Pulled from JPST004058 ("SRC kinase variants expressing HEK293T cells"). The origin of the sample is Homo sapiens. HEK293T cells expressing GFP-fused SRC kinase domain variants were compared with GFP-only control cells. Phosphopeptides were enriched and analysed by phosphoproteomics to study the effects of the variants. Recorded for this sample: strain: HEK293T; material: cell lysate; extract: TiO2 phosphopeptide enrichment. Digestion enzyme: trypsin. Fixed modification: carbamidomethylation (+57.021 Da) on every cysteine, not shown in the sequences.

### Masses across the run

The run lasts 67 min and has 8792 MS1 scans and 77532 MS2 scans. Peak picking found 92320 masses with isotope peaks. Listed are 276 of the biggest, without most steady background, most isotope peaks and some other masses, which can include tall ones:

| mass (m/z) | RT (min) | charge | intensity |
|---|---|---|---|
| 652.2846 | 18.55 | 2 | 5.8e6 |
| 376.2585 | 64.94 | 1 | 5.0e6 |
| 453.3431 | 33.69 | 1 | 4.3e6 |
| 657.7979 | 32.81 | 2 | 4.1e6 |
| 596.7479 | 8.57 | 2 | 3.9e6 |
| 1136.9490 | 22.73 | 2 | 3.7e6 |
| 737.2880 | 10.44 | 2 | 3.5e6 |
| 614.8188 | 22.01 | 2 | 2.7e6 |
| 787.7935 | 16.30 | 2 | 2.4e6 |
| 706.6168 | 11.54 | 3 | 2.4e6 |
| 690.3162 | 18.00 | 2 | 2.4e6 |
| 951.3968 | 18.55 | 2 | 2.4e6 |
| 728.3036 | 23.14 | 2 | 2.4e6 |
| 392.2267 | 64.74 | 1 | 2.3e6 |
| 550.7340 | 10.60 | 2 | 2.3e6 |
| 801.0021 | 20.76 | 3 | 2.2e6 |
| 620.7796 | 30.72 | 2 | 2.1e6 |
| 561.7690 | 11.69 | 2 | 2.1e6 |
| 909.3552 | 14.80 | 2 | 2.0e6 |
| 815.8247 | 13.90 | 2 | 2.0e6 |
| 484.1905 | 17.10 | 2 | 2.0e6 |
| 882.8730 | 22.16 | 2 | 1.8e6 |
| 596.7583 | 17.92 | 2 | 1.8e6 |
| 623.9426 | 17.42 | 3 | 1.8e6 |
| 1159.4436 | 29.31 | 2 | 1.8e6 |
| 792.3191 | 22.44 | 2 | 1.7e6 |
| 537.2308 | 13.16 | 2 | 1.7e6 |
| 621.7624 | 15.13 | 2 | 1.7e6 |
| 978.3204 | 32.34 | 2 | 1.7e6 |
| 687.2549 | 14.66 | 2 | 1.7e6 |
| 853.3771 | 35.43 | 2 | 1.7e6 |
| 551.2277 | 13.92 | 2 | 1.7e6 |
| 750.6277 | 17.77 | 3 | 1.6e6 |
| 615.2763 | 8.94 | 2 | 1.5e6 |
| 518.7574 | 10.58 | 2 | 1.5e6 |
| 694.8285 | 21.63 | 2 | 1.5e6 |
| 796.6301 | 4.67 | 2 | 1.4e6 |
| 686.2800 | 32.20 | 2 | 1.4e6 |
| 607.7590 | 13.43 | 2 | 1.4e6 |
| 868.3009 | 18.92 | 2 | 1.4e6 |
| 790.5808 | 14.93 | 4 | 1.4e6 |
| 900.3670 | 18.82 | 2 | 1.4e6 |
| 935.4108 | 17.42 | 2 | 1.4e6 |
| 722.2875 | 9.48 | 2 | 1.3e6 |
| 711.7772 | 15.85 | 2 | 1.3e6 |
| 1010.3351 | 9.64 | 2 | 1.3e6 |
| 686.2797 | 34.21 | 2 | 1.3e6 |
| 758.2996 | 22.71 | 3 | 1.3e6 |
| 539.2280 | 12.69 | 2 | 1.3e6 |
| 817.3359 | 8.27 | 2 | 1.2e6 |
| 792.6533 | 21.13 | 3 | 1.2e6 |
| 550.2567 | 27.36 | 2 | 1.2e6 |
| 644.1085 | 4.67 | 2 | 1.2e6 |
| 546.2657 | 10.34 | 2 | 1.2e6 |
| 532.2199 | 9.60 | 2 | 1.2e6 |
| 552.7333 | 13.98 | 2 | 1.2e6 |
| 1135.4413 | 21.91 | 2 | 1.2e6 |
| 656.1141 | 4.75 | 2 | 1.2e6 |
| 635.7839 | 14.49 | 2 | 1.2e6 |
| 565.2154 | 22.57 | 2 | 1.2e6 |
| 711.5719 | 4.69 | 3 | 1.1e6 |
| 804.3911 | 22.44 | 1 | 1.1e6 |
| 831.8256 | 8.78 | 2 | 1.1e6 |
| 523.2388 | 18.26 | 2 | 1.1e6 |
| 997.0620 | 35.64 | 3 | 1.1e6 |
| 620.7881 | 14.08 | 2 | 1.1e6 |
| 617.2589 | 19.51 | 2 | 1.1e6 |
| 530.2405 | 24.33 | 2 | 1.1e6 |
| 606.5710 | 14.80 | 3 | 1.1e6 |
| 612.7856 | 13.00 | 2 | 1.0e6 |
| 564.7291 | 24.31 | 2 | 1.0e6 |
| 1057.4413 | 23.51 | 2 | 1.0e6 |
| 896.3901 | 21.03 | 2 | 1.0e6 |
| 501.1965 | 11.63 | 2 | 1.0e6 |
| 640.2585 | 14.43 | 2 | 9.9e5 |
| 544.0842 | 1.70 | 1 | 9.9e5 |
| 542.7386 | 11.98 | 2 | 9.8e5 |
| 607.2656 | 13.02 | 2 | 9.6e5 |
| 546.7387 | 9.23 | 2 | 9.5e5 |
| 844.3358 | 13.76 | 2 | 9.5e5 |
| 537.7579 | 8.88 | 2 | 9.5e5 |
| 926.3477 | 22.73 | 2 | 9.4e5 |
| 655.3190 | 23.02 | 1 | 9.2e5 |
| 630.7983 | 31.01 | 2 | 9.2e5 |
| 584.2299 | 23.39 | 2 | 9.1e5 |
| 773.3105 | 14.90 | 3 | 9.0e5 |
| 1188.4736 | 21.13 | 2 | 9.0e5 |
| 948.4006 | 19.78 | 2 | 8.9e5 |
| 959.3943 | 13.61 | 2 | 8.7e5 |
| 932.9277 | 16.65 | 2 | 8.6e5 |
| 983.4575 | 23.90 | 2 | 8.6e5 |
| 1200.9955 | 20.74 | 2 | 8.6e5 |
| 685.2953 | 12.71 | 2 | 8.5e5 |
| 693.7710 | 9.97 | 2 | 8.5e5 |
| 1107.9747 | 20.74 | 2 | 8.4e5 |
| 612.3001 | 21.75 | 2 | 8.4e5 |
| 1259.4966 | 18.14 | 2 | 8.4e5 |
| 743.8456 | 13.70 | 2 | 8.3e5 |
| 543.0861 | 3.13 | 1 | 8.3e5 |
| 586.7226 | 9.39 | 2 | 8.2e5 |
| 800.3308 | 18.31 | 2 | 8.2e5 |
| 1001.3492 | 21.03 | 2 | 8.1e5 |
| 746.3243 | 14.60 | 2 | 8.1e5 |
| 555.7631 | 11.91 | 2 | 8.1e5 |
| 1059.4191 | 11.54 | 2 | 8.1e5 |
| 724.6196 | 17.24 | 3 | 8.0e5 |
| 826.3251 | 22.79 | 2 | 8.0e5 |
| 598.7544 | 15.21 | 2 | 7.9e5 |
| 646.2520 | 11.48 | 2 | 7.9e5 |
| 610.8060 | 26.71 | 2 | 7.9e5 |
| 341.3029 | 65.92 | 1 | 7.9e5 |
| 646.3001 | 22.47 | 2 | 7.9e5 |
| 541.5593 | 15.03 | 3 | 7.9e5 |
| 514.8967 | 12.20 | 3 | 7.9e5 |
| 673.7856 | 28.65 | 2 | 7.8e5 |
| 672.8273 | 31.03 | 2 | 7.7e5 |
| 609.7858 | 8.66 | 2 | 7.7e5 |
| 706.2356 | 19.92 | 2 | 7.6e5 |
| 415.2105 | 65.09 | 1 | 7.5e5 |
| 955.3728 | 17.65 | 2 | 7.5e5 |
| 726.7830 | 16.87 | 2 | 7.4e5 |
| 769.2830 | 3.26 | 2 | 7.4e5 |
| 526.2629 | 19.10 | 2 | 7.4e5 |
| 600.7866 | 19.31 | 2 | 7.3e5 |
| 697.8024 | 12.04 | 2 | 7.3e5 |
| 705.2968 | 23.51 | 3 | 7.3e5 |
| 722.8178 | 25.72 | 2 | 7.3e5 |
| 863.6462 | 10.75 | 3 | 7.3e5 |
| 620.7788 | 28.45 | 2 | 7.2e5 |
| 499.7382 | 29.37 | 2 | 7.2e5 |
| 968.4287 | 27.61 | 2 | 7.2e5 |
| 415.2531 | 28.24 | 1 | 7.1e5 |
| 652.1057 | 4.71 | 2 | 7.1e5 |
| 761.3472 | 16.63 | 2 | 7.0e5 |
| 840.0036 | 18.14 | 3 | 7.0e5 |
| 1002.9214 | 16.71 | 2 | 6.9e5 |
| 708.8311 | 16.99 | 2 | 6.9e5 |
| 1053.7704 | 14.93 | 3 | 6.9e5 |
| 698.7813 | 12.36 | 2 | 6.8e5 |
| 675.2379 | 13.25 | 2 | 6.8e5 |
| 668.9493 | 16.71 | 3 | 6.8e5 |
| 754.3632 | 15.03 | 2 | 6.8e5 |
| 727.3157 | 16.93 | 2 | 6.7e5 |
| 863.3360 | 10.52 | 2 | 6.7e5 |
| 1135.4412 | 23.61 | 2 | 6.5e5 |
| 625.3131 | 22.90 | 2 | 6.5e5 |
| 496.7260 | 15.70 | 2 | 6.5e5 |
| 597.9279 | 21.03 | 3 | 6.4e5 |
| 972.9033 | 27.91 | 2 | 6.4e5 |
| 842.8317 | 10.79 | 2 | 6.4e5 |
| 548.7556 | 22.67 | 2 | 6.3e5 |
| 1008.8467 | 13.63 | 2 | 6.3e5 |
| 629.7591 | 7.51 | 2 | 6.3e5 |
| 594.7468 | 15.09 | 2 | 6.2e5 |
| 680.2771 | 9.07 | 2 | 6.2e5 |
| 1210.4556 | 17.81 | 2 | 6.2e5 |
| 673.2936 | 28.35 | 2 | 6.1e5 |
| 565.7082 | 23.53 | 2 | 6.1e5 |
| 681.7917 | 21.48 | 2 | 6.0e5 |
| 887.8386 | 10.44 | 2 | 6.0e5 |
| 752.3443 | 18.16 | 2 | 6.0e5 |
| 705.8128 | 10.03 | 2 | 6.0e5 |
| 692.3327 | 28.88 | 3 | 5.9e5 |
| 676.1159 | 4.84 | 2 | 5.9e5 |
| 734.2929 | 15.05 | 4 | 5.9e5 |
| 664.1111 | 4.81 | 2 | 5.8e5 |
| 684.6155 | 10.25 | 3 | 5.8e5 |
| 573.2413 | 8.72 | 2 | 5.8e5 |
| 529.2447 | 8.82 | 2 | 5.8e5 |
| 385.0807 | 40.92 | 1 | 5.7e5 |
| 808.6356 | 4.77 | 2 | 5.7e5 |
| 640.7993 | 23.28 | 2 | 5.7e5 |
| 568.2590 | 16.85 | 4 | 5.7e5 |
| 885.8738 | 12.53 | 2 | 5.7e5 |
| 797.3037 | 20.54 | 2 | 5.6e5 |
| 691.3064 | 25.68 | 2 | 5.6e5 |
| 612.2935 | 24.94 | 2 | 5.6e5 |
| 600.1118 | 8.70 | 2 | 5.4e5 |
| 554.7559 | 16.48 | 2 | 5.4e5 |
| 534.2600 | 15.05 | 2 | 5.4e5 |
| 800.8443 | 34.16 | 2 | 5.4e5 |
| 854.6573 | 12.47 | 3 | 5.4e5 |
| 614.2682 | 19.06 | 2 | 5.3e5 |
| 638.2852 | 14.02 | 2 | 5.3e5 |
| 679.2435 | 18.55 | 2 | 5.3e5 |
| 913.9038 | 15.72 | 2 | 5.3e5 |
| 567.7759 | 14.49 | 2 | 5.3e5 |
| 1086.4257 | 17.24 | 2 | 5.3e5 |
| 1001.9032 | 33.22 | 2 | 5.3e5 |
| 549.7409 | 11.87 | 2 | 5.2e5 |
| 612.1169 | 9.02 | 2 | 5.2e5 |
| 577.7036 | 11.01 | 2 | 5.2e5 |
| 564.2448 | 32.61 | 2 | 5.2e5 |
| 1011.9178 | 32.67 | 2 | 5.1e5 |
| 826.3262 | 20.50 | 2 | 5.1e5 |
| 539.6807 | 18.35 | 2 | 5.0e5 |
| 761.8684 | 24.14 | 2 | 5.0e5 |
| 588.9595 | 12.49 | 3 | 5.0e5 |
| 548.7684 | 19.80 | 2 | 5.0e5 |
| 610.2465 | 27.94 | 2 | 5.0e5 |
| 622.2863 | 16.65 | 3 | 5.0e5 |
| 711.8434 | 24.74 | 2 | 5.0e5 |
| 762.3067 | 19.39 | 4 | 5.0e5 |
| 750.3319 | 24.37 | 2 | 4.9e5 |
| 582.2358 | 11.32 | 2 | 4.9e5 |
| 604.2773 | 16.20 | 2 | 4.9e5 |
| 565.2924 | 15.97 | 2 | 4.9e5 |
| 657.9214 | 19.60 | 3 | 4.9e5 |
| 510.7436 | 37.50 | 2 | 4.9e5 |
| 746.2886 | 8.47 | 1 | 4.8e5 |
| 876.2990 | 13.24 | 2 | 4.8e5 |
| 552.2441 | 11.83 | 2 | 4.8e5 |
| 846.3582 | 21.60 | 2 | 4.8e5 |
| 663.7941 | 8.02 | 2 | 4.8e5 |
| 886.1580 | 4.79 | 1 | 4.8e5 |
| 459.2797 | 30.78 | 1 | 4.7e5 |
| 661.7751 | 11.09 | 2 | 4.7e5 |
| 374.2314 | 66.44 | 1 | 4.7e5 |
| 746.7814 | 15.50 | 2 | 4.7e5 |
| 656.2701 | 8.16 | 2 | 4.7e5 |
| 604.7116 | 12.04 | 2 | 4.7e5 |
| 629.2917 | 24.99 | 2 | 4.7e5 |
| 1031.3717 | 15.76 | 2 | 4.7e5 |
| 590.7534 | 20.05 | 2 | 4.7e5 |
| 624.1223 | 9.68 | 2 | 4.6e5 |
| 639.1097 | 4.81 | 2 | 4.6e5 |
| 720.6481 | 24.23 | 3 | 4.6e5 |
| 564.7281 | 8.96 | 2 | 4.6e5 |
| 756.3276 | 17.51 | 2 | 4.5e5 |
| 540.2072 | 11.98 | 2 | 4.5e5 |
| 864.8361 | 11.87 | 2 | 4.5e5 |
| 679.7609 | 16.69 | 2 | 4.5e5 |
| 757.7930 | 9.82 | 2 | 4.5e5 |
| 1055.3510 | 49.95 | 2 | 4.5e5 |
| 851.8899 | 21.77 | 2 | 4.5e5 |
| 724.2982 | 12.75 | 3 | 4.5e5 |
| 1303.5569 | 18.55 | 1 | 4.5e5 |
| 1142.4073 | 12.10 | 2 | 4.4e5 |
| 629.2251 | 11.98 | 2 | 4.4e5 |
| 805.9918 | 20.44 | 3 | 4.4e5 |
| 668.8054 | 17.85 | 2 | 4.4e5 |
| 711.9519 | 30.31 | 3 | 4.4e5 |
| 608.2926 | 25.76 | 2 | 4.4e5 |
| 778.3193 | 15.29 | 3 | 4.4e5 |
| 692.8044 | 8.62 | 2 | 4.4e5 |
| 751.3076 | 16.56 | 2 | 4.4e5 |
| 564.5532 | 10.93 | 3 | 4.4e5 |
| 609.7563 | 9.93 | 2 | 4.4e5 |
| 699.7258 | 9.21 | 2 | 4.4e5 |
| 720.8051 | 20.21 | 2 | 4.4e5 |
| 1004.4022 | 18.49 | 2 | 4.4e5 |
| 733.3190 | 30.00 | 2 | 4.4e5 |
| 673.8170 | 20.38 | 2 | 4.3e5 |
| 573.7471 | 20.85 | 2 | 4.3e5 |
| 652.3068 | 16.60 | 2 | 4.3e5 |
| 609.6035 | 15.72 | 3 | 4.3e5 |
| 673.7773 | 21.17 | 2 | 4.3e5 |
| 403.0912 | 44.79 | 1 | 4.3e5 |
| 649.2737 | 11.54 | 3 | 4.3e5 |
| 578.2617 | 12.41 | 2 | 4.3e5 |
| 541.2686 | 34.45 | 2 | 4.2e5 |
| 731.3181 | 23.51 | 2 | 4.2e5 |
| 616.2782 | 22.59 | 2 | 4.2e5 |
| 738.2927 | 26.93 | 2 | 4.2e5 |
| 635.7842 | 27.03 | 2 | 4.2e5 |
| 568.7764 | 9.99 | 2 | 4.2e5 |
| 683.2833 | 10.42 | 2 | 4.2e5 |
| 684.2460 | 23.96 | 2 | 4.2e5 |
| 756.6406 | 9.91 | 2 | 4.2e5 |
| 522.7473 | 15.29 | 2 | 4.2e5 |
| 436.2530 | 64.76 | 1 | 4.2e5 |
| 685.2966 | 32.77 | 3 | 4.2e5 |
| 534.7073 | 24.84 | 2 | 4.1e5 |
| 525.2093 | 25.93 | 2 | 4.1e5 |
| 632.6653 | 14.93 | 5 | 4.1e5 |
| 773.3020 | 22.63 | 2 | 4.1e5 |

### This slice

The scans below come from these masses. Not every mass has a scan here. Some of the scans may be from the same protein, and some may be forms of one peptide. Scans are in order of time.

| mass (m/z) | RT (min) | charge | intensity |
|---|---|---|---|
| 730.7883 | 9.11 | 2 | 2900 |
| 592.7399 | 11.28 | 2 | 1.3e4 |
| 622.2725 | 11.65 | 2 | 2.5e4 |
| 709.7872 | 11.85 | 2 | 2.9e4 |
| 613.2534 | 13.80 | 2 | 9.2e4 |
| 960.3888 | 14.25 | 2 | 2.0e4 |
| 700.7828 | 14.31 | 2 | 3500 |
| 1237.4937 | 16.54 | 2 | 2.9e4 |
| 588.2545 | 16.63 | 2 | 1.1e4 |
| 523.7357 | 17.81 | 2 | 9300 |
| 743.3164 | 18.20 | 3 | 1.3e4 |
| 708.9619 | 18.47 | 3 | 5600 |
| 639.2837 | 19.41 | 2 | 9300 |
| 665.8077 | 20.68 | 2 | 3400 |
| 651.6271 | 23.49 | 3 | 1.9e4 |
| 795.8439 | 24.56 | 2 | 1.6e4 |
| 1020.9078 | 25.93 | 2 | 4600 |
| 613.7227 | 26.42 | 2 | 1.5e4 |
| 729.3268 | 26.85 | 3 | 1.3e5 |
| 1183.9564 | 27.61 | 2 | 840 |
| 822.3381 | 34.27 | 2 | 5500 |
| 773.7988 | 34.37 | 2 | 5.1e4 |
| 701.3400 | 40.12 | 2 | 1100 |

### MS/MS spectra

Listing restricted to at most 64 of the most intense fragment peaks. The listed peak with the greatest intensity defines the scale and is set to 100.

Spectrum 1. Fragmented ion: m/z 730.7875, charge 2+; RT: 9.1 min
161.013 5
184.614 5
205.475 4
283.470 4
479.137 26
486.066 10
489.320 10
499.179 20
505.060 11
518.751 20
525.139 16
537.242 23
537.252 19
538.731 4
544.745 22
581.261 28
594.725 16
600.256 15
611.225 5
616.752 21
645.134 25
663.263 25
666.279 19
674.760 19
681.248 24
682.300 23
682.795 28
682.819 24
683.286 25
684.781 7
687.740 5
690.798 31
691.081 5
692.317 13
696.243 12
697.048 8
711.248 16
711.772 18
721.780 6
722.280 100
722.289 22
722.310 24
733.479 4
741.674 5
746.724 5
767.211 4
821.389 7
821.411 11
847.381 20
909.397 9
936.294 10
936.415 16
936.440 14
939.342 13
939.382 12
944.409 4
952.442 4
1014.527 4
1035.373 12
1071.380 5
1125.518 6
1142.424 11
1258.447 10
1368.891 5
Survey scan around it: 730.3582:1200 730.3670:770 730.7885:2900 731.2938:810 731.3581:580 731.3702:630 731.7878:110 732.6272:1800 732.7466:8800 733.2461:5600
Ions assigned: precursor-NH3 2+ (722.280); y11 2+ (537.242); y10 (936.415); b4 (525.139); y13-H2O 2+ (600.256); b11 (1142.424); y9 (821.389); precursor-H2O 2+ (721.780); b10 (1071.380)
Sequence: Y(ph)GSHDGSSTVADGK (0.85)

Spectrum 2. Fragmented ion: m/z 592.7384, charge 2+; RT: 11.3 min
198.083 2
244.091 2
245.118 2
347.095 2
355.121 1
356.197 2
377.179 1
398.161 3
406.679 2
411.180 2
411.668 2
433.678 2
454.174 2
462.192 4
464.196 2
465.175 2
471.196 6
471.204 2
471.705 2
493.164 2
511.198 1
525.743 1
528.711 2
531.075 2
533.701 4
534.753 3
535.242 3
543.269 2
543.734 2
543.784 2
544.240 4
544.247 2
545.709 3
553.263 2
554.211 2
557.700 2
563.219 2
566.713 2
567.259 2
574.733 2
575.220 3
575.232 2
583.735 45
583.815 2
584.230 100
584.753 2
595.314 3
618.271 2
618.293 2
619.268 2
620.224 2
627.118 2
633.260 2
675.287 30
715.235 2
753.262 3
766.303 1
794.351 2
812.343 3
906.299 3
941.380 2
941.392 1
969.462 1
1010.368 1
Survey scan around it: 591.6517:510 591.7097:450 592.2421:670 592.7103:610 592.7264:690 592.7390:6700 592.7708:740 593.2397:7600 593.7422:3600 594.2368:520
Ions assigned: precursor-NH3 2+ (584.230); precursor-H2O 2+ (583.735); y5 (675.287); y7 2+ (471.196); y7-H2O 2+ (462.192); b7-NH3 (906.299); y6 (812.343); y6-NH3 2+ (398.161); b4-NH3 (493.164); b2 (244.091); y6 2+ (406.679); y8 2+ (528.711); y4 (618.271); b8 (1010.368); b3-H2O (355.121); y7 (941.392)
Sequence: QDEHGY(ph)ISR (0.99)

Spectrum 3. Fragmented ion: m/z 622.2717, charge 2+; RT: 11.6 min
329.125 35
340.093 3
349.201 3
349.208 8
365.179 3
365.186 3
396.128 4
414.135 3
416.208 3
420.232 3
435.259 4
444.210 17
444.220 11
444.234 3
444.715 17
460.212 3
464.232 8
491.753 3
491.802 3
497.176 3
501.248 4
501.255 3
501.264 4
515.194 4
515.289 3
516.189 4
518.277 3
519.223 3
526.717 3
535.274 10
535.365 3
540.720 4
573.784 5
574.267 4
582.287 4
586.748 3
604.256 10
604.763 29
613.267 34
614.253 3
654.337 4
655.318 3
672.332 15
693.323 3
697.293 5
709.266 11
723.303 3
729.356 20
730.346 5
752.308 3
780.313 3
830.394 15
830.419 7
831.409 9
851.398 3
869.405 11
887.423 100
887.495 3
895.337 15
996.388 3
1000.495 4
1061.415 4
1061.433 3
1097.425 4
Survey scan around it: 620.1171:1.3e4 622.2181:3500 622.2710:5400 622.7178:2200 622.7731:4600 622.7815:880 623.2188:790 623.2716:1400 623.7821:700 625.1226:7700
Ions assigned: y9 (887.423); a2 (329.125); precursor-H2O 2+ (613.267); y7 (729.356); y9 2+ 13C (444.715); y9 2+ (444.210); y8 (830.394); b8 (895.337); y6 (672.332); y9-H2O (869.405); b6 (709.266); y5 (535.274); y4 (464.232); y3 (349.208); b10 (1097.425); b4 (515.194); y10 (1000.495); b3-H2O (396.128); b9 (996.388); b3 (414.135); y10-H2O 2+ (491.753); b7 (780.313); y7 2+ (365.179); a7 (752.308); b4-H2O (497.176); y6-NH3 (655.318)
Sequence: Y(ph)IGTGHADTTK (0.99)

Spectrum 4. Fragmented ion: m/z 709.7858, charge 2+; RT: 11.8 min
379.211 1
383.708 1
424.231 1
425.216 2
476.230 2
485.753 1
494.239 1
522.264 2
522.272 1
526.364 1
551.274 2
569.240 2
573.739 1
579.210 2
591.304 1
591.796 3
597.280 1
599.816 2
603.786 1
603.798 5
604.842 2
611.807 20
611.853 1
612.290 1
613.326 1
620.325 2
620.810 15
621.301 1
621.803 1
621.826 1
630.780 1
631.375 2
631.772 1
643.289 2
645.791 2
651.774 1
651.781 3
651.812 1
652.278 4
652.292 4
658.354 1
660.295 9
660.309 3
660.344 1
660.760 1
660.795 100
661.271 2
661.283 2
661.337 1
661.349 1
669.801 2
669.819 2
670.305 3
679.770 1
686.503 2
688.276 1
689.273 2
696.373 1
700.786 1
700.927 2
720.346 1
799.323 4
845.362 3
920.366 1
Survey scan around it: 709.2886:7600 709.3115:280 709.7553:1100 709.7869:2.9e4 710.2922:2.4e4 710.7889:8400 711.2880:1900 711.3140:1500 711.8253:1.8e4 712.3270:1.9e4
Ions assigned: precursor-H3PO4 2+ (660.795); b6-H3PO4 (799.323); y6 (845.362); b8 2+ (579.210); y4 (522.264); b4-H3PO4 (476.230); y3 (425.216); y5 (689.273); precursor-H2O 2+ (700.786); b9-H3PO4 2+ (573.739)
Sequence: S(ph)RYSRS(ph)PYSR (0.60); else SRY(ph)SRS(ph)PYSR (0.20); else SRYS(ph)RS(ph)PYSR (0.10)
Too few site-determining ions to place the modification firmly.

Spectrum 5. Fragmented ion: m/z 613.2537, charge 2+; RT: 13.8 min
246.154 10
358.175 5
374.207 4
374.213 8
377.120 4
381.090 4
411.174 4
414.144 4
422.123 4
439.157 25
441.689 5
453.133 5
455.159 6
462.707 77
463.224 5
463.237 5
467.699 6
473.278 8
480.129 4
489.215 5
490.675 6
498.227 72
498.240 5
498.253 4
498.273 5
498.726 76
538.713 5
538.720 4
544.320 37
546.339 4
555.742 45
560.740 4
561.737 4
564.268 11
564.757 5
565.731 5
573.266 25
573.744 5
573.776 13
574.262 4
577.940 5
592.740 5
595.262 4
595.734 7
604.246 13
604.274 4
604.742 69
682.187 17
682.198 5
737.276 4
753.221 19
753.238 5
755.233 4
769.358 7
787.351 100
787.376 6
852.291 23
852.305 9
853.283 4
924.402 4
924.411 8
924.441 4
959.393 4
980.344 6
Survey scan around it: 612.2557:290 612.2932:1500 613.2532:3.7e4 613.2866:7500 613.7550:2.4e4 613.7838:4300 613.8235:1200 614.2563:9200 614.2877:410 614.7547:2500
Ions assigned: y6 (787.351); y7 2+ (462.707); y8 2+ (498.227); precursor-NH3 2+ (604.742); y9 2+ (555.742); y5 (544.320); b4 (439.157); b7 (852.291); b6 (753.221); b5 (682.187); precursor-H2O 2+ (604.246); precursor-H3PO4 2+ (564.268); y2 (246.154); y4 (473.278); y3 (374.213); y7 (924.411); b8 (980.344); b8 2+ (490.675); b6 2+ (377.120); int(Y(ph)AV) (414.144)
Sequence: DDAHY(ph)AVQAR (0.99)

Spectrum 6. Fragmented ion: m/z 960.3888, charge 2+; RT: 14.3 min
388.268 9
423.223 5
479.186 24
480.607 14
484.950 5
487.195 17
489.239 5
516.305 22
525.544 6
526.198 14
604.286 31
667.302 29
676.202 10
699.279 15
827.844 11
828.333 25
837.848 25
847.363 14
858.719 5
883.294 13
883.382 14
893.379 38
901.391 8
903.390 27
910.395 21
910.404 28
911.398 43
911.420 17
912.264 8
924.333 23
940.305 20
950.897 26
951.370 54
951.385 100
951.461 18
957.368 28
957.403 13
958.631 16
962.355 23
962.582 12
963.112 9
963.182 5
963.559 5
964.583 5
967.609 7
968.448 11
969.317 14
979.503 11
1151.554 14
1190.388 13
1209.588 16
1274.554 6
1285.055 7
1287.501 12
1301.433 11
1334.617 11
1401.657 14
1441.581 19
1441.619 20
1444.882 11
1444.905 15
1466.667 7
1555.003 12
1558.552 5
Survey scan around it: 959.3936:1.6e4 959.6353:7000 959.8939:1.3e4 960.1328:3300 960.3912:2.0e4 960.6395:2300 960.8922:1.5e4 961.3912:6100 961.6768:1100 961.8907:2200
Ions assigned: precursor-H2O 2+ (951.385); precursor-H3PO4 2+ (911.398); y7 (957.368); b4 (479.186); y12 (1441.581); y3 (487.195); y10 (1287.501)
Sequence: EHPDPGSKDPEEDY(ph)PK (0.90)

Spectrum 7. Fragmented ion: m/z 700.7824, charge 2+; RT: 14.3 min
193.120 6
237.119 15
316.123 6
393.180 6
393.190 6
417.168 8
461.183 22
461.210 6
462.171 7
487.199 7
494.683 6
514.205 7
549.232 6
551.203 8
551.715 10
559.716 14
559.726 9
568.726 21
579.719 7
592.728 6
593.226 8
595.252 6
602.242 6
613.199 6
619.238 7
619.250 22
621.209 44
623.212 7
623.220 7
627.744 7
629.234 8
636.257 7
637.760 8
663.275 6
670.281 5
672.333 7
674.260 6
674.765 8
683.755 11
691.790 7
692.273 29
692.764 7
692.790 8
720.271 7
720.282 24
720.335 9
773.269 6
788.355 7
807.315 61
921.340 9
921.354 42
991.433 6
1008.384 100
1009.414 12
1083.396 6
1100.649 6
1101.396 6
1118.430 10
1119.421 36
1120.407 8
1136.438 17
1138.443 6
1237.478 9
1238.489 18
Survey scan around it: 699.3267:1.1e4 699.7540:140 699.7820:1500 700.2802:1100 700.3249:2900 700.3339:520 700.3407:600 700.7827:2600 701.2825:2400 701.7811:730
Ions assigned: y8 (1008.384); y6 (807.315); y4 (621.209); y7 (921.354); y9-NH3 (1119.421); precursor-NH3 2+ (692.273); y5 (720.282); y10 2+ (619.250); y3 (461.183); y9 2+ (568.726); y9 (1136.438); a2 (237.119); y9-H2O 2+ (559.716); y9-H2O (1118.430); y10 (1237.478); b3 (393.180); b6-H2O (663.275)
Sequence: YTQSNSVCY(ph)AK (0.99)

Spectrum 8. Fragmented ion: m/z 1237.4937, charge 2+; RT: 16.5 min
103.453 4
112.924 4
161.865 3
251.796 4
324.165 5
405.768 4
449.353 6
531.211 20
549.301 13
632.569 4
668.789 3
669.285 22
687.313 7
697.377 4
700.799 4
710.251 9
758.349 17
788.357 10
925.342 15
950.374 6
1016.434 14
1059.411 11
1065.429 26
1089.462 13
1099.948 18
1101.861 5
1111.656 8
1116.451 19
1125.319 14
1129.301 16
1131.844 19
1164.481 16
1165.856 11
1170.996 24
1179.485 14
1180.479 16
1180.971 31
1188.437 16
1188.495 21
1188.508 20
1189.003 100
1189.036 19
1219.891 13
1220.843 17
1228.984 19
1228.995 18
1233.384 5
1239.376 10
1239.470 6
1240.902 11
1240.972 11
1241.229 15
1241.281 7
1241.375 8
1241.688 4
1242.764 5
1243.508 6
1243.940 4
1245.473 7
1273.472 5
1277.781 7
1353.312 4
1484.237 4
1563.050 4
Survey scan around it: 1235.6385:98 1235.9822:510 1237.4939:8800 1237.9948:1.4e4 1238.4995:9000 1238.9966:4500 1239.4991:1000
Ions assigned: y29 2+ 13C (1180.971); b10-H2O (669.285); precursor-H3PO4 2+ (1188.508); b8 (531.211); precursor-NH3 2+ (1228.984); y27 2+ (1116.451); y29 2+ (1180.479); b15 (1016.434); y25 2+ (1059.411); b11 (788.357); b10 (687.313)
Sequence: GGGAGGSSVGTGGGGTGGVGGGAGSEDS(ph)GDR (0.30); else GGGAGGSSVGTGGGGTGGVGGGAGS(ph)EDSGDR (0.20); else GGGAGGSSVGTGGGGT(ph)GGVGGGAGSEDSGDR (0.10)
Too few site-determining ions to place the modification firmly.

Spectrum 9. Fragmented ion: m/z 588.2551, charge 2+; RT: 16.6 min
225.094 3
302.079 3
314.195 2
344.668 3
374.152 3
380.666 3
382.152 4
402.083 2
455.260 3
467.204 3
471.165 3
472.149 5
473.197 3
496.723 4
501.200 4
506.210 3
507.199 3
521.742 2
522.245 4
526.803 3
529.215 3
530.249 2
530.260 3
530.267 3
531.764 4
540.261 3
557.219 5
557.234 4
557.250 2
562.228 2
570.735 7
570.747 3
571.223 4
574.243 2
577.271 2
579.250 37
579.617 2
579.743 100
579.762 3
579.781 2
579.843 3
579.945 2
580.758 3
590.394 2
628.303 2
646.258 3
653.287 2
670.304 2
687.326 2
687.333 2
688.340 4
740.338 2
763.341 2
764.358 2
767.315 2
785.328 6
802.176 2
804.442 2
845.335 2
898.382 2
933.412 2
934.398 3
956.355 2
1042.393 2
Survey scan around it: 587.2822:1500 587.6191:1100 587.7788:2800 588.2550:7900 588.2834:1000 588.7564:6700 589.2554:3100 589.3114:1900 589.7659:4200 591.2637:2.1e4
Ions assigned: precursor-NH3 2+ (579.743); precursor-H2O 2+ (579.250); y5-NH3 (785.328); b4-NH3 (472.149); y3-NH3 (557.219); b7 2+ (501.200); y6 2+ (467.204); b3 (374.152); b4-H2O (471.165); b2-H2O (225.094); y4 (687.333); y6 (933.412); y2-NH3 (314.195); y4-NH3 (670.304); y3 (574.243)
Sequence: QNMDIY(ph)RR (0.99)

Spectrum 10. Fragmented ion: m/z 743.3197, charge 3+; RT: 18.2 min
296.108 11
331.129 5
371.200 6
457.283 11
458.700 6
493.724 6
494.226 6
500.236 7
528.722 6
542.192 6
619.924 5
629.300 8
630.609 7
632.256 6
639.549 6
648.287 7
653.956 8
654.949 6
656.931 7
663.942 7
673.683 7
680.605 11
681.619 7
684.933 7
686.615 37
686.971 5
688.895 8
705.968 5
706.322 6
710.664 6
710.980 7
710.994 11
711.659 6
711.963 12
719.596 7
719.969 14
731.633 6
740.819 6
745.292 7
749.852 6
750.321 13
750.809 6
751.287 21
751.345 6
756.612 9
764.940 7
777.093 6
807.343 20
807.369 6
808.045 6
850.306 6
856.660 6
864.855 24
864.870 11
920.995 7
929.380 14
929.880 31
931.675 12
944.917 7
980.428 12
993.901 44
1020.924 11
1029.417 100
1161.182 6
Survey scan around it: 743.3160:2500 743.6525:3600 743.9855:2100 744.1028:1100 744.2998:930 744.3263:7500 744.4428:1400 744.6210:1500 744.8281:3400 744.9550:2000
Ions assigned: y19 2+ (1029.417); y18 2+ (993.901); y19 3+ (686.615); y17 2+ 13C (929.880); y16 2+ (864.855); y15 2+ (807.343); y17 2+ (929.380); y14 2+ (750.321); y19-H3PO4 2+ (980.428); precursor-H3PO4 3+ 13C (710.994); y12-H3PO4 2+ (629.300); b5 (500.236); y18-H3PO4 2+ (944.917); precursor-H3PO4 3+ (710.664); y9 2+ (528.722)
Sequence: AVAEEDNGSIGEETDSS(ph)PGRK (0.60); else AVAEEDNGSIGEETDS(ph)SPGRK (0.15); else AVAEEDNGSIGEET(ph)DSSPGRK (0.10)
Too few site-determining ions to place the modification firmly.

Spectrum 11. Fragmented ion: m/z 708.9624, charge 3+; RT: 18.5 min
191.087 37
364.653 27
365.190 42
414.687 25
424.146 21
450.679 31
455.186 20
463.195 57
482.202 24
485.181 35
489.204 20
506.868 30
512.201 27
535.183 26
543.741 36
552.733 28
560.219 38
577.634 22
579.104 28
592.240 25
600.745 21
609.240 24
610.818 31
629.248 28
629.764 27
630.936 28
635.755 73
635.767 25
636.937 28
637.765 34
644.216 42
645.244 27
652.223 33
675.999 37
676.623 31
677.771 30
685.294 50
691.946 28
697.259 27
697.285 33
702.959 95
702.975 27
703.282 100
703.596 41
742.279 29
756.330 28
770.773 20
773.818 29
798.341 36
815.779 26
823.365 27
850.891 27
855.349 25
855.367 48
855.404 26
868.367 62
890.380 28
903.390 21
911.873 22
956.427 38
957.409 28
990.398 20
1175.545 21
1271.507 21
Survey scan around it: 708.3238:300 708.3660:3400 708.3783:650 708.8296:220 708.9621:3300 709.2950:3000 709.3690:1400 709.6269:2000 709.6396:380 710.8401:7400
Ions assigned: precursor-NH3 3+ (703.282); precursor-H2O 3+ (702.959); y10 2+ (635.755); y6 (868.367); y7 2+ (463.195); y11 2+ (685.294); b7 (855.367); int(QHV) (365.190); b8 (956.427); b12-NH3 2+ (677.771); y14 2+ (890.380); b11 2+ (629.248); y15 3+ (636.937); y8-NH3 2+ (512.201); y4-NH3 (609.240); b10 2+ (600.745); y3 (489.204)
Sequence: SEEHCIVTEDGNQHVY(ph)K (0.90)

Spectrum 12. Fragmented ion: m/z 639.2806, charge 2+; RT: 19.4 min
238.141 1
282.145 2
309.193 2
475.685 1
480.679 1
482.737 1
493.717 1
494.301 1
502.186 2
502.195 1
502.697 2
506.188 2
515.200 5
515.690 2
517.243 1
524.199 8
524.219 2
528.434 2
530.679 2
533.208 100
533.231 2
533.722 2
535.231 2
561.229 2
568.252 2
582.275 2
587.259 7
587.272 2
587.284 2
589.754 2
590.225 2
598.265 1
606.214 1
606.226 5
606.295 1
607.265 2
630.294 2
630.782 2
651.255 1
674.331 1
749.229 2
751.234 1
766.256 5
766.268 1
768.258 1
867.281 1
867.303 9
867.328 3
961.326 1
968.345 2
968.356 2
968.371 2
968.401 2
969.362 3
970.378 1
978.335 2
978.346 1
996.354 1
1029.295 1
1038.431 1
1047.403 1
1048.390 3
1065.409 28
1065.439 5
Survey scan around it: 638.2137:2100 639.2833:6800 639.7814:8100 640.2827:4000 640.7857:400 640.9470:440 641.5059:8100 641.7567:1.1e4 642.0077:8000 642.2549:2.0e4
Ions assigned: y8 2+ (533.208); y8 (1065.409); y6 (867.303); y8-H2O 2+ (524.199); y5 (766.256); y4 (606.226); y8-NH3 (1048.390); y7 (968.356); y5-NH3 (749.229); precursor-NH3 2+ (630.782); y9 2+ (589.754); b5-H2O (494.301); y7-H2O 2+ (475.685); y8-H2O (1047.403)
Sequence: VIPTTCTY(ph)SR (0.99)

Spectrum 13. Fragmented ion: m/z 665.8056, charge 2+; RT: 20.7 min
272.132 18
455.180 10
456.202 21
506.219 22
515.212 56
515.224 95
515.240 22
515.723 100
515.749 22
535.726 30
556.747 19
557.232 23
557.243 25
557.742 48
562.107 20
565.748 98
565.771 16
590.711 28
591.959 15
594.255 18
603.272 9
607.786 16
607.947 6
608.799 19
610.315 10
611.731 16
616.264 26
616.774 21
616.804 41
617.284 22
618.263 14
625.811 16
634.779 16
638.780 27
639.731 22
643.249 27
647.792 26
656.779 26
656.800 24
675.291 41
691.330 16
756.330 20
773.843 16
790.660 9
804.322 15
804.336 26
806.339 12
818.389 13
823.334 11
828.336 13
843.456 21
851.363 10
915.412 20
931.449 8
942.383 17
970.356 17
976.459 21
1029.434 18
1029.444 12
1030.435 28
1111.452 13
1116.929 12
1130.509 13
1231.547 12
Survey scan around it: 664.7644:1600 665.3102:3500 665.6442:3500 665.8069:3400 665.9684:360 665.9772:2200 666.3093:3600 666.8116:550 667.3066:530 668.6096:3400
Ions assigned: y8 2+ 13C (515.723); y9 2+ (565.748); y8 2+ (515.224); y5 (675.291); y10 2+ (616.264); y9-H2O 2+ 13C (557.243); precursor-H2O 2+ (656.800); y9-NH3 2+ (557.232); y8-H2O 2+ (506.219); y9-H2O 2+ (556.747); y6 (804.322); y4 (618.263); y9 (1130.509); y10 (1231.547); y8 (1029.444)
Sequence: VTTPQEGY(ph)ISR (0.95); else VTTPQEGYIS(ph)R (0.05)
Too few site-determining ions to place the modification firmly.

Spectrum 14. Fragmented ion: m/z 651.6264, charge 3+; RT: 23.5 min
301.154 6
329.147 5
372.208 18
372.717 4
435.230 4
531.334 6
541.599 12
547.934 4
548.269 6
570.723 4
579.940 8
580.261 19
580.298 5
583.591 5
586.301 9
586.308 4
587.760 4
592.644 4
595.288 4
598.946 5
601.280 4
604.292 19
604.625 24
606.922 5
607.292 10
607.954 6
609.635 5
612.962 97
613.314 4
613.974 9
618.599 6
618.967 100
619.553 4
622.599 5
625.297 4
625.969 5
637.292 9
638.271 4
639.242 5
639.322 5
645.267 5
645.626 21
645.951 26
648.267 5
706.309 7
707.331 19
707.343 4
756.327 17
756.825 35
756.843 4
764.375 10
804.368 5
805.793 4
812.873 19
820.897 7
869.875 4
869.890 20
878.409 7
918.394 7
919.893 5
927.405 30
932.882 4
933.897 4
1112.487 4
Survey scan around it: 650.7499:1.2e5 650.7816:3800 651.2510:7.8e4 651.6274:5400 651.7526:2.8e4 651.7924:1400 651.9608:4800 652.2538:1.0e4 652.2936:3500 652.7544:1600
Ions assigned: precursor-H3PO4 3+ (618.967); y14 2+ (927.405); precursor-NH3 3+ (645.951); precursor-H2O 3+ (645.626); y13 2+ (869.890); y13 3+ (580.261); y12 2+ (812.873); y11-H3PO4 2+ (707.331); y11 2+ (756.327); y13-H3PO4 2+ (820.897); y14-H3PO4 2+ (878.409); y14-H2O 2+ (918.394); y4 (531.334); a3 (301.154); b3 (329.147); b9-H3PO4 (1112.487)
Sequence: VDNLTY(ph)RTS(ph)PDSLRR (0.70); else VDNLTYRT(ph)S(ph)PDSLRR (0.10); else VDNLTY(ph)RT(ph)SPDSLRR (0.05); else VDNLT(ph)YRTS(ph)PDSLRR (0.05)
Too few site-determining ions to place the modification firmly.

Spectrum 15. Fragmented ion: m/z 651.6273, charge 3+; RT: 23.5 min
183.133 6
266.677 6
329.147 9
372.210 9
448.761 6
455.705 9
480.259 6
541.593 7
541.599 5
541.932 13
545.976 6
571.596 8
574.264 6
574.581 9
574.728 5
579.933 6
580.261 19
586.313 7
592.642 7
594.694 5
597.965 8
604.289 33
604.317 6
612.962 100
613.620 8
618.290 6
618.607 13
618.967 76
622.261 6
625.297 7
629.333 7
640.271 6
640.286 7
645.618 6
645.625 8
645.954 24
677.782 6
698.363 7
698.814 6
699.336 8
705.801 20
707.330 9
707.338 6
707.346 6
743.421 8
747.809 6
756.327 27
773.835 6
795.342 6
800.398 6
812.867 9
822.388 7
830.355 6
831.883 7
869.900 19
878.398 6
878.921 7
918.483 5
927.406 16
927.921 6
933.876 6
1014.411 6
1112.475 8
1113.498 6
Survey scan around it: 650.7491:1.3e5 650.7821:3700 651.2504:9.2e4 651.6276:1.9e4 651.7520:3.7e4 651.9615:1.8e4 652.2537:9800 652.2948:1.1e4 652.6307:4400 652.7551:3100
Ions assigned: precursor-H3PO4 3+ (618.967); y11 2+ (756.327); precursor-NH3 3+ (645.954); y10 2+ (705.801); y13 2+ (869.900); y13 3+ (580.261); y14 2+ (927.406); y14 3+ (618.607); y6 2+ (372.210); y12 2+ (812.867); b3 (329.147); y7 2+ (455.705); b9-H3PO4 (1112.475); precursor-H2O 3+ (645.625); y6 (743.421); y5-NH3 (629.333); y11-NH3 2+ (747.809); y11-H3PO4 2+ (707.338)
Sequence: VDNLTY(ph)RTS(ph)PDSLRR (0.75); else VDNLTYRT(ph)S(ph)PDSLRR (0.15); else VDNLTY(ph)RT(ph)SPDSLRR (0.05)
Too few site-determining ions to place the modification firmly.

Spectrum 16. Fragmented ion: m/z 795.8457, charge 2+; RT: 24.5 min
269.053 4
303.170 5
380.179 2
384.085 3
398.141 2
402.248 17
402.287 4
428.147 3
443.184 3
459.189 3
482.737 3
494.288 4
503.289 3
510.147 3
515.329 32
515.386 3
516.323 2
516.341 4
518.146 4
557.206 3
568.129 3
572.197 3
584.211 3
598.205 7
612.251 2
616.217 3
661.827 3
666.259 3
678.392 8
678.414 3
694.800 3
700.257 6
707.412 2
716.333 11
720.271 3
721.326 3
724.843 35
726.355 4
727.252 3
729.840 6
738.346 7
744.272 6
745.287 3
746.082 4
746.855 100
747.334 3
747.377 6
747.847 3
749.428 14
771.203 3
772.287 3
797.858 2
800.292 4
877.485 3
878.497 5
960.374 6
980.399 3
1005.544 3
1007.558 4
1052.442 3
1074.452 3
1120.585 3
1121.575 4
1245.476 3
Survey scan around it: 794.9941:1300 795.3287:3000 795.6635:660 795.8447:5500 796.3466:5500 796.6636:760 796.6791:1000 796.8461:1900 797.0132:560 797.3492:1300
Ions assigned: precursor-H3PO4 2+ (746.855); y4 (515.329); y3 (402.248); y6 (749.428); y5 (678.392); b7-H3PO4 (744.272); b2 (269.053); y7 (877.485); b6-H3PO4 (616.217); y11 2+ (661.827); int(DQQA) (443.184); b3 (384.085); y9 (1120.585); b5-H2O (568.129); y8 (1005.544)
Sequence: TS(ph)DSDQQAYLVQR (0.60); else T(ph)SDSDQQAYLVQR (0.25); else TSDS(ph)DQQAYLVQR (0.10)
Too few site-determining ions to place the modification firmly.

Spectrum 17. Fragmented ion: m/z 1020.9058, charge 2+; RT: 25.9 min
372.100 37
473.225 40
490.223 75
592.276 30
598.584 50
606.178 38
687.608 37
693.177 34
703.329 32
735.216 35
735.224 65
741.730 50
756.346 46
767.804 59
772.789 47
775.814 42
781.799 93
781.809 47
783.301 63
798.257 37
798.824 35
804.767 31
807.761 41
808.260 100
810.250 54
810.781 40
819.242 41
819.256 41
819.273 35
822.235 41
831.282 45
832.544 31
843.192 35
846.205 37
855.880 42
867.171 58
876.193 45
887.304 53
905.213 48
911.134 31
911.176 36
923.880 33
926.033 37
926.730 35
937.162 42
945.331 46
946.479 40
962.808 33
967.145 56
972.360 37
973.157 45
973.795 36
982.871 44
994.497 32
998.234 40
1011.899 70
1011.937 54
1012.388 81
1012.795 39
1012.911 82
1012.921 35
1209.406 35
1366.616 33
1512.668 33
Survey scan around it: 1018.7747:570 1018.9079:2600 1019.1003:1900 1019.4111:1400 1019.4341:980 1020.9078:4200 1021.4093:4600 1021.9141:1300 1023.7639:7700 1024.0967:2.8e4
Ions assigned: precursor-NH3 2+ (1012.388); y4 (490.223); precursor-H2O 2+ (1011.899); b6 (735.224); b7-NH3 (819.242); b5 (606.178); y6 (703.329)
Sequence: SEDCNETMEIENVDNNK (0.90)

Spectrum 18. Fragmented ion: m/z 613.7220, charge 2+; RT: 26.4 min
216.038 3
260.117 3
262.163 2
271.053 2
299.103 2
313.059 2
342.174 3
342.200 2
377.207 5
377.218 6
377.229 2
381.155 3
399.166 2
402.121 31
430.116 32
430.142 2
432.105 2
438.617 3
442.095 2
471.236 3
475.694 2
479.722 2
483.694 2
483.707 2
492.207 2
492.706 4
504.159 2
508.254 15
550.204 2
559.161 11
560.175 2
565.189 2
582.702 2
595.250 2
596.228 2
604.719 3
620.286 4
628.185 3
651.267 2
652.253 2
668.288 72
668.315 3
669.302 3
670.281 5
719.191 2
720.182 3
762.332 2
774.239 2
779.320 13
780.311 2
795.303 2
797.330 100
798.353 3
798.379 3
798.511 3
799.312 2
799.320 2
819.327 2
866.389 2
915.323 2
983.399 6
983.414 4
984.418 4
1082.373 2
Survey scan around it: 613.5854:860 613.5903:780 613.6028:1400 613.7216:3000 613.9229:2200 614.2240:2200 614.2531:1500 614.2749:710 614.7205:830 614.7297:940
Ions assigned: y6 (797.330); y5 (668.288); b2 (430.116); a2 (402.121); y4 (508.254); y6-H2O (779.320); b3 (559.161); y3 (377.218); y7 13C (984.418); y7 (983.414); precursor-H2O 2+ (604.719); a1 (216.038); y6 2+ (399.166); y7-NH3 2+ (483.694); y5-NH3 (651.267); y7 2+ (492.207); b4 (719.191); y6-NH3 (780.311)
Sequence: Y(ph)WECMTTR (0.99)

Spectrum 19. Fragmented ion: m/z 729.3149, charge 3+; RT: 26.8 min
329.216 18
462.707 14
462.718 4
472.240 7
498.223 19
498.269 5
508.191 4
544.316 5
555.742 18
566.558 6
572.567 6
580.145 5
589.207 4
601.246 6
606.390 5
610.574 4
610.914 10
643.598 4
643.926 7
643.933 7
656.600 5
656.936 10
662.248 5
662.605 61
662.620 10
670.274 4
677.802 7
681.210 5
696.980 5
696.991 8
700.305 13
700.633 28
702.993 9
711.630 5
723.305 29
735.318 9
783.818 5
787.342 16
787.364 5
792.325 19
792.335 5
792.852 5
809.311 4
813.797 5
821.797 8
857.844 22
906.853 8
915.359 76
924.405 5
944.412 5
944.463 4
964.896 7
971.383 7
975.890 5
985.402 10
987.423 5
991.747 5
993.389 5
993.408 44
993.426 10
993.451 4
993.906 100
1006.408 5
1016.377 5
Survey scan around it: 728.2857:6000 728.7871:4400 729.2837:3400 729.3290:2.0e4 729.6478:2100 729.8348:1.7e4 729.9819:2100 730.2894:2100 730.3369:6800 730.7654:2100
Relative to scan 5, this peptide measures about 960.43 Da heavier. Recurring here: scan 5's y5, y6, y7, y7 2+, y8 2+ and y9 2+.
Ions assigned: y17 2+ 13C (993.906); y15 2+ (915.359); y17 3+ (662.605); y17 2+ (993.408); precursor-H2O 3+ (723.305); y14 2+ (857.844); y8 2+ (498.223); y13 2+ (792.325); y9 2+ (555.742); y6 (787.342); y7 2+ (462.707); b13 2+ (700.305); b14 2+ (821.797); b16 2+ (906.853); b5 (472.240); y16 2+ (964.896); y16 3+ 13C (643.933); y7 (924.405); y13-NH3 2+ (783.818); y5 (544.316); b9-NH3 (944.412); b18 2+ (1006.408); y16 3+ (643.598)
Sequence: SLGVDMDDKDDAHY(ph)AVQAR (0.99)

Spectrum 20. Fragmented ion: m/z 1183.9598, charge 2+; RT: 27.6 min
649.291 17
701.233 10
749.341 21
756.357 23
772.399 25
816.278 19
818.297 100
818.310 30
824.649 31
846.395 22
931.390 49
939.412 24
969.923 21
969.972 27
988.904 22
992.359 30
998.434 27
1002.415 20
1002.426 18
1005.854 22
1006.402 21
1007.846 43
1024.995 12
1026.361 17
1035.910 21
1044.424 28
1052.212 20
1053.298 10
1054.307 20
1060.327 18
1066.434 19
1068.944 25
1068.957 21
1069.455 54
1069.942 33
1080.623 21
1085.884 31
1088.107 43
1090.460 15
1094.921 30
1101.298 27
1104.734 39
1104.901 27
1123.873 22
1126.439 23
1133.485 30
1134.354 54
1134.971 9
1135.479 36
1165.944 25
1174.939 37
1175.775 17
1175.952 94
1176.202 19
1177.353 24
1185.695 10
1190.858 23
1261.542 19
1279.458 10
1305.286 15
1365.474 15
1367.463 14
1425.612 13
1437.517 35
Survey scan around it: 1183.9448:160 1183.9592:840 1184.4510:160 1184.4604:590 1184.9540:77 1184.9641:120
Ions assigned: b8 (931.390); precursor-H2O 2+ (1174.939); b7 (818.310); y19 2+ (1126.439); y9-H3PO4 (1066.434); b9 (1002.426); y11 (1365.474); b6-H2O (701.233); precursor-H3PO4 2+ (1134.971)
Sequence: DEETEDVLASNGYES(ph)DEQEK (0.85)

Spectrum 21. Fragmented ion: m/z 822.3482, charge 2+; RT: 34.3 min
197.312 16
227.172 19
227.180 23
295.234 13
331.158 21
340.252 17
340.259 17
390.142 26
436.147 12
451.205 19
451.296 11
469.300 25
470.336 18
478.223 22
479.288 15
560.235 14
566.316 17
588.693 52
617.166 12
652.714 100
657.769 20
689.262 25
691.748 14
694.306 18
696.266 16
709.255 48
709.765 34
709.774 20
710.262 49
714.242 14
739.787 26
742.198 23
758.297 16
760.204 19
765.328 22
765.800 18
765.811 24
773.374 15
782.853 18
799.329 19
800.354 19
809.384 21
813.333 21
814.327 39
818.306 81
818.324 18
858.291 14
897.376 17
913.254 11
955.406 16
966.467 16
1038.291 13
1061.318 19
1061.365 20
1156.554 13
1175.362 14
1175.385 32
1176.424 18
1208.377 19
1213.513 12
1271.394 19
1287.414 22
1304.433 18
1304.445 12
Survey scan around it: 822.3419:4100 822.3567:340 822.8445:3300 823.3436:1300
Ions assigned: y9 2+ (652.714); y6 (818.306); y10 2+ (709.255); y8 (1175.385); b4 (469.300); y5 (689.262); y9-NH3 (1287.414); precursor-H2O 2+ (813.333); y7 (1061.318); b2 (227.172); y11 2+ (765.800); y9 (1304.433); b5-NH3 (566.316); b3 (340.259); b7 (955.406); b4-H2O (451.296)
Sequence: LLLENY(ph)EEY(ph)AAR (0.90)

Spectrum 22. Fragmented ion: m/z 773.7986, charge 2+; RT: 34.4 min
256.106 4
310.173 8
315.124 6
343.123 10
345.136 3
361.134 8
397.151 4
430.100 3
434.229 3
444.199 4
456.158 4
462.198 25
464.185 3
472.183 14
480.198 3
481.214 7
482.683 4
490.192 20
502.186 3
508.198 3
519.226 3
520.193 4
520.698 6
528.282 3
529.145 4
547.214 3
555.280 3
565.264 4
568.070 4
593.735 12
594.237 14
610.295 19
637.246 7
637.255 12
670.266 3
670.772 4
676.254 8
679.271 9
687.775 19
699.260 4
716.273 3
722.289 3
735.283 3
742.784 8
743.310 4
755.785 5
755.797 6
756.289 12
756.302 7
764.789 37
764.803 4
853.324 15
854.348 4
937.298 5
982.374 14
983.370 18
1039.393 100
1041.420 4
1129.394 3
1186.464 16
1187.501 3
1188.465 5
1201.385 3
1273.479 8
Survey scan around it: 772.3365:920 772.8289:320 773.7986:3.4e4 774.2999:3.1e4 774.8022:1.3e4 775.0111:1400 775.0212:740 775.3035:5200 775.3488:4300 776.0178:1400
Ions assigned: y8 (1039.393); precursor-H2O 2+ (764.789); b5-H2O (490.192); y11 2+ (687.775); y5 (610.295); y9 (1186.464); y6 (853.324); y9 2+ 13C (594.237); y7 (982.374); y9 2+ (593.735); b4-H2O (343.123); y11-NH3 2+ (679.271); b4 (361.134); y2 (310.173); y10 (1273.479); b7-H2O (676.254); y10 2+ (637.246); b8 (937.298); y7-H2O 2+ (482.683); y8 2+ (520.193); b6-H2O (547.214); y12 2+ (716.273); int(GEY(ph)) (430.100); b5 (508.198)
Sequence: DGTSFGEY(ph)GGWYK (0.99)

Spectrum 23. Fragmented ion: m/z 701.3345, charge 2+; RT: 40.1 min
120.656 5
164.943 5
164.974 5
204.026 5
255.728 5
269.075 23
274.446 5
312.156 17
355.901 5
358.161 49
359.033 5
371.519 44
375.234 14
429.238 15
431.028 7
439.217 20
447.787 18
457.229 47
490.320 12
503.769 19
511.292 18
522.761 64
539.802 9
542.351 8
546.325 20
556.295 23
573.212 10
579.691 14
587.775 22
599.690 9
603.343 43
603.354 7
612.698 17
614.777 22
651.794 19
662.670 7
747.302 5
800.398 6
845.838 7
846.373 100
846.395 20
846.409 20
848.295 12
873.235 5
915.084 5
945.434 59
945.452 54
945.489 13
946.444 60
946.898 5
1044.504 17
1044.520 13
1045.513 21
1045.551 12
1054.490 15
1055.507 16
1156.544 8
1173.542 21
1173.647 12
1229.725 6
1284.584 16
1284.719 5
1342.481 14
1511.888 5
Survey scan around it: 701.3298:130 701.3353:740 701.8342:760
Ions assigned: y6 (846.373); y8 2+ (522.761); y7 (945.452); b3 (358.161); b4 (457.229); y5 (603.343); b5 (556.295); y9 (1173.542); b4-H2O (439.217); y10 2+ (651.794); y10-H2O (1284.584); y3 (375.234); y8 (1044.520)
Sequence: VEEVVY(ph)DLSIR (0.99)

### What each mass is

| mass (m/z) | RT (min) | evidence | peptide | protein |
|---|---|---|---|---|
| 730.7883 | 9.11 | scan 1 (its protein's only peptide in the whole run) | Y(ph)GSHDGSSTVADGK | JARID2 (rests on one peptide) |
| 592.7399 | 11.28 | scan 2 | QDEHGY(ph)ISR | HSPB1 |
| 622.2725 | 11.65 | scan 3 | Y(ph)IGTGHADTTK | SF3B5 |
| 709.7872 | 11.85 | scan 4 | S(ph)RYSRS(ph)PYSR (site uncertain) | SRSF8 |
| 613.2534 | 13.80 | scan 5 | DDAHY(ph)AVQAR | GTPBP4 |
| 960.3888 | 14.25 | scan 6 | EHPDPGSKDPEEDY(ph)PK | ASH2L |
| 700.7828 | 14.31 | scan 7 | YTQSNSVCY(ph)AK | ATIC |
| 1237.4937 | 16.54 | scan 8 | GGGAGGSSVGTGGGGTGGVGGGAGSEDS(ph)GDR (only a guess) | RING1, if the peptide is right |
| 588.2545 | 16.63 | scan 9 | QNMDIY(ph)RR | RBM5 |
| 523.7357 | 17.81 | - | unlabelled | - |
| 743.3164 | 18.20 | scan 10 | AVAEEDNGSIGEETDSS(ph)PGRK (site uncertain) | STIM1 |
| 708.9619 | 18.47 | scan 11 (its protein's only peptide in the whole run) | SEEHCIVTEDGNQHVY(ph)K | PYROXD1 (rests on one peptide) |
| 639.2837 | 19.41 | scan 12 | VIPTTCTY(ph)SR | WDR70 |
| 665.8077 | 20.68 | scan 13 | VTTPQEGY(ph)ISR (site uncertain) | MON2 |
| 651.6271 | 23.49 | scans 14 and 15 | VDNLTY(ph)RTS(ph)PDSLRR (site uncertain) | SRSF8 |
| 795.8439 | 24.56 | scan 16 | TS(ph)DSDQQAYLVQR (site uncertain) | OPTN |
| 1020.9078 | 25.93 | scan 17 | SEDCNETMEIENVDNNK | CRYBG3 |
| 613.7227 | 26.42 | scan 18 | Y(ph)WECMTTR | ASH2L |
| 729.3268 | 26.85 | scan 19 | SLGVDMDDKDDAHY(ph)AVQAR | GTPBP4 |
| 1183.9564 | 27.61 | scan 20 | DEETEDVLASNGYES(ph)DEQEK | VPS50 |
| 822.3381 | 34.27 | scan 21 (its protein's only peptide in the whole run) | LLLENY(ph)EEY(ph)AAR | UBE2S (rests on one peptide) |
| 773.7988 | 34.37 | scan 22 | DGTSFGEY(ph)GGWYK | KLC1 (or a close relative) |
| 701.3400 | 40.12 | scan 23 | VEEVVY(ph)DLSIR | TSN |

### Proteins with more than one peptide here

- Scans 4, 14 and 15: 2 peptides of Serine/arginine-rich splicing factor 8 (SRSF8, Q9BRL6). These scans cover residues 18-32 and 153-162 of its 282 residues.
- Scans 5 and 19: 2 peptides of GTP-binding protein 4 (GTPBP4, Q9BZE4). These scans cover residues 526-544 of its 634 residues.
- Scans 6 and 18: 2 peptides of Set1/Ash2 histone methyltransferase complex subunit ASH2 (ASH2L, Q9UBL3). These scans cover residues 204-211 and 238-253 of its 628 residues.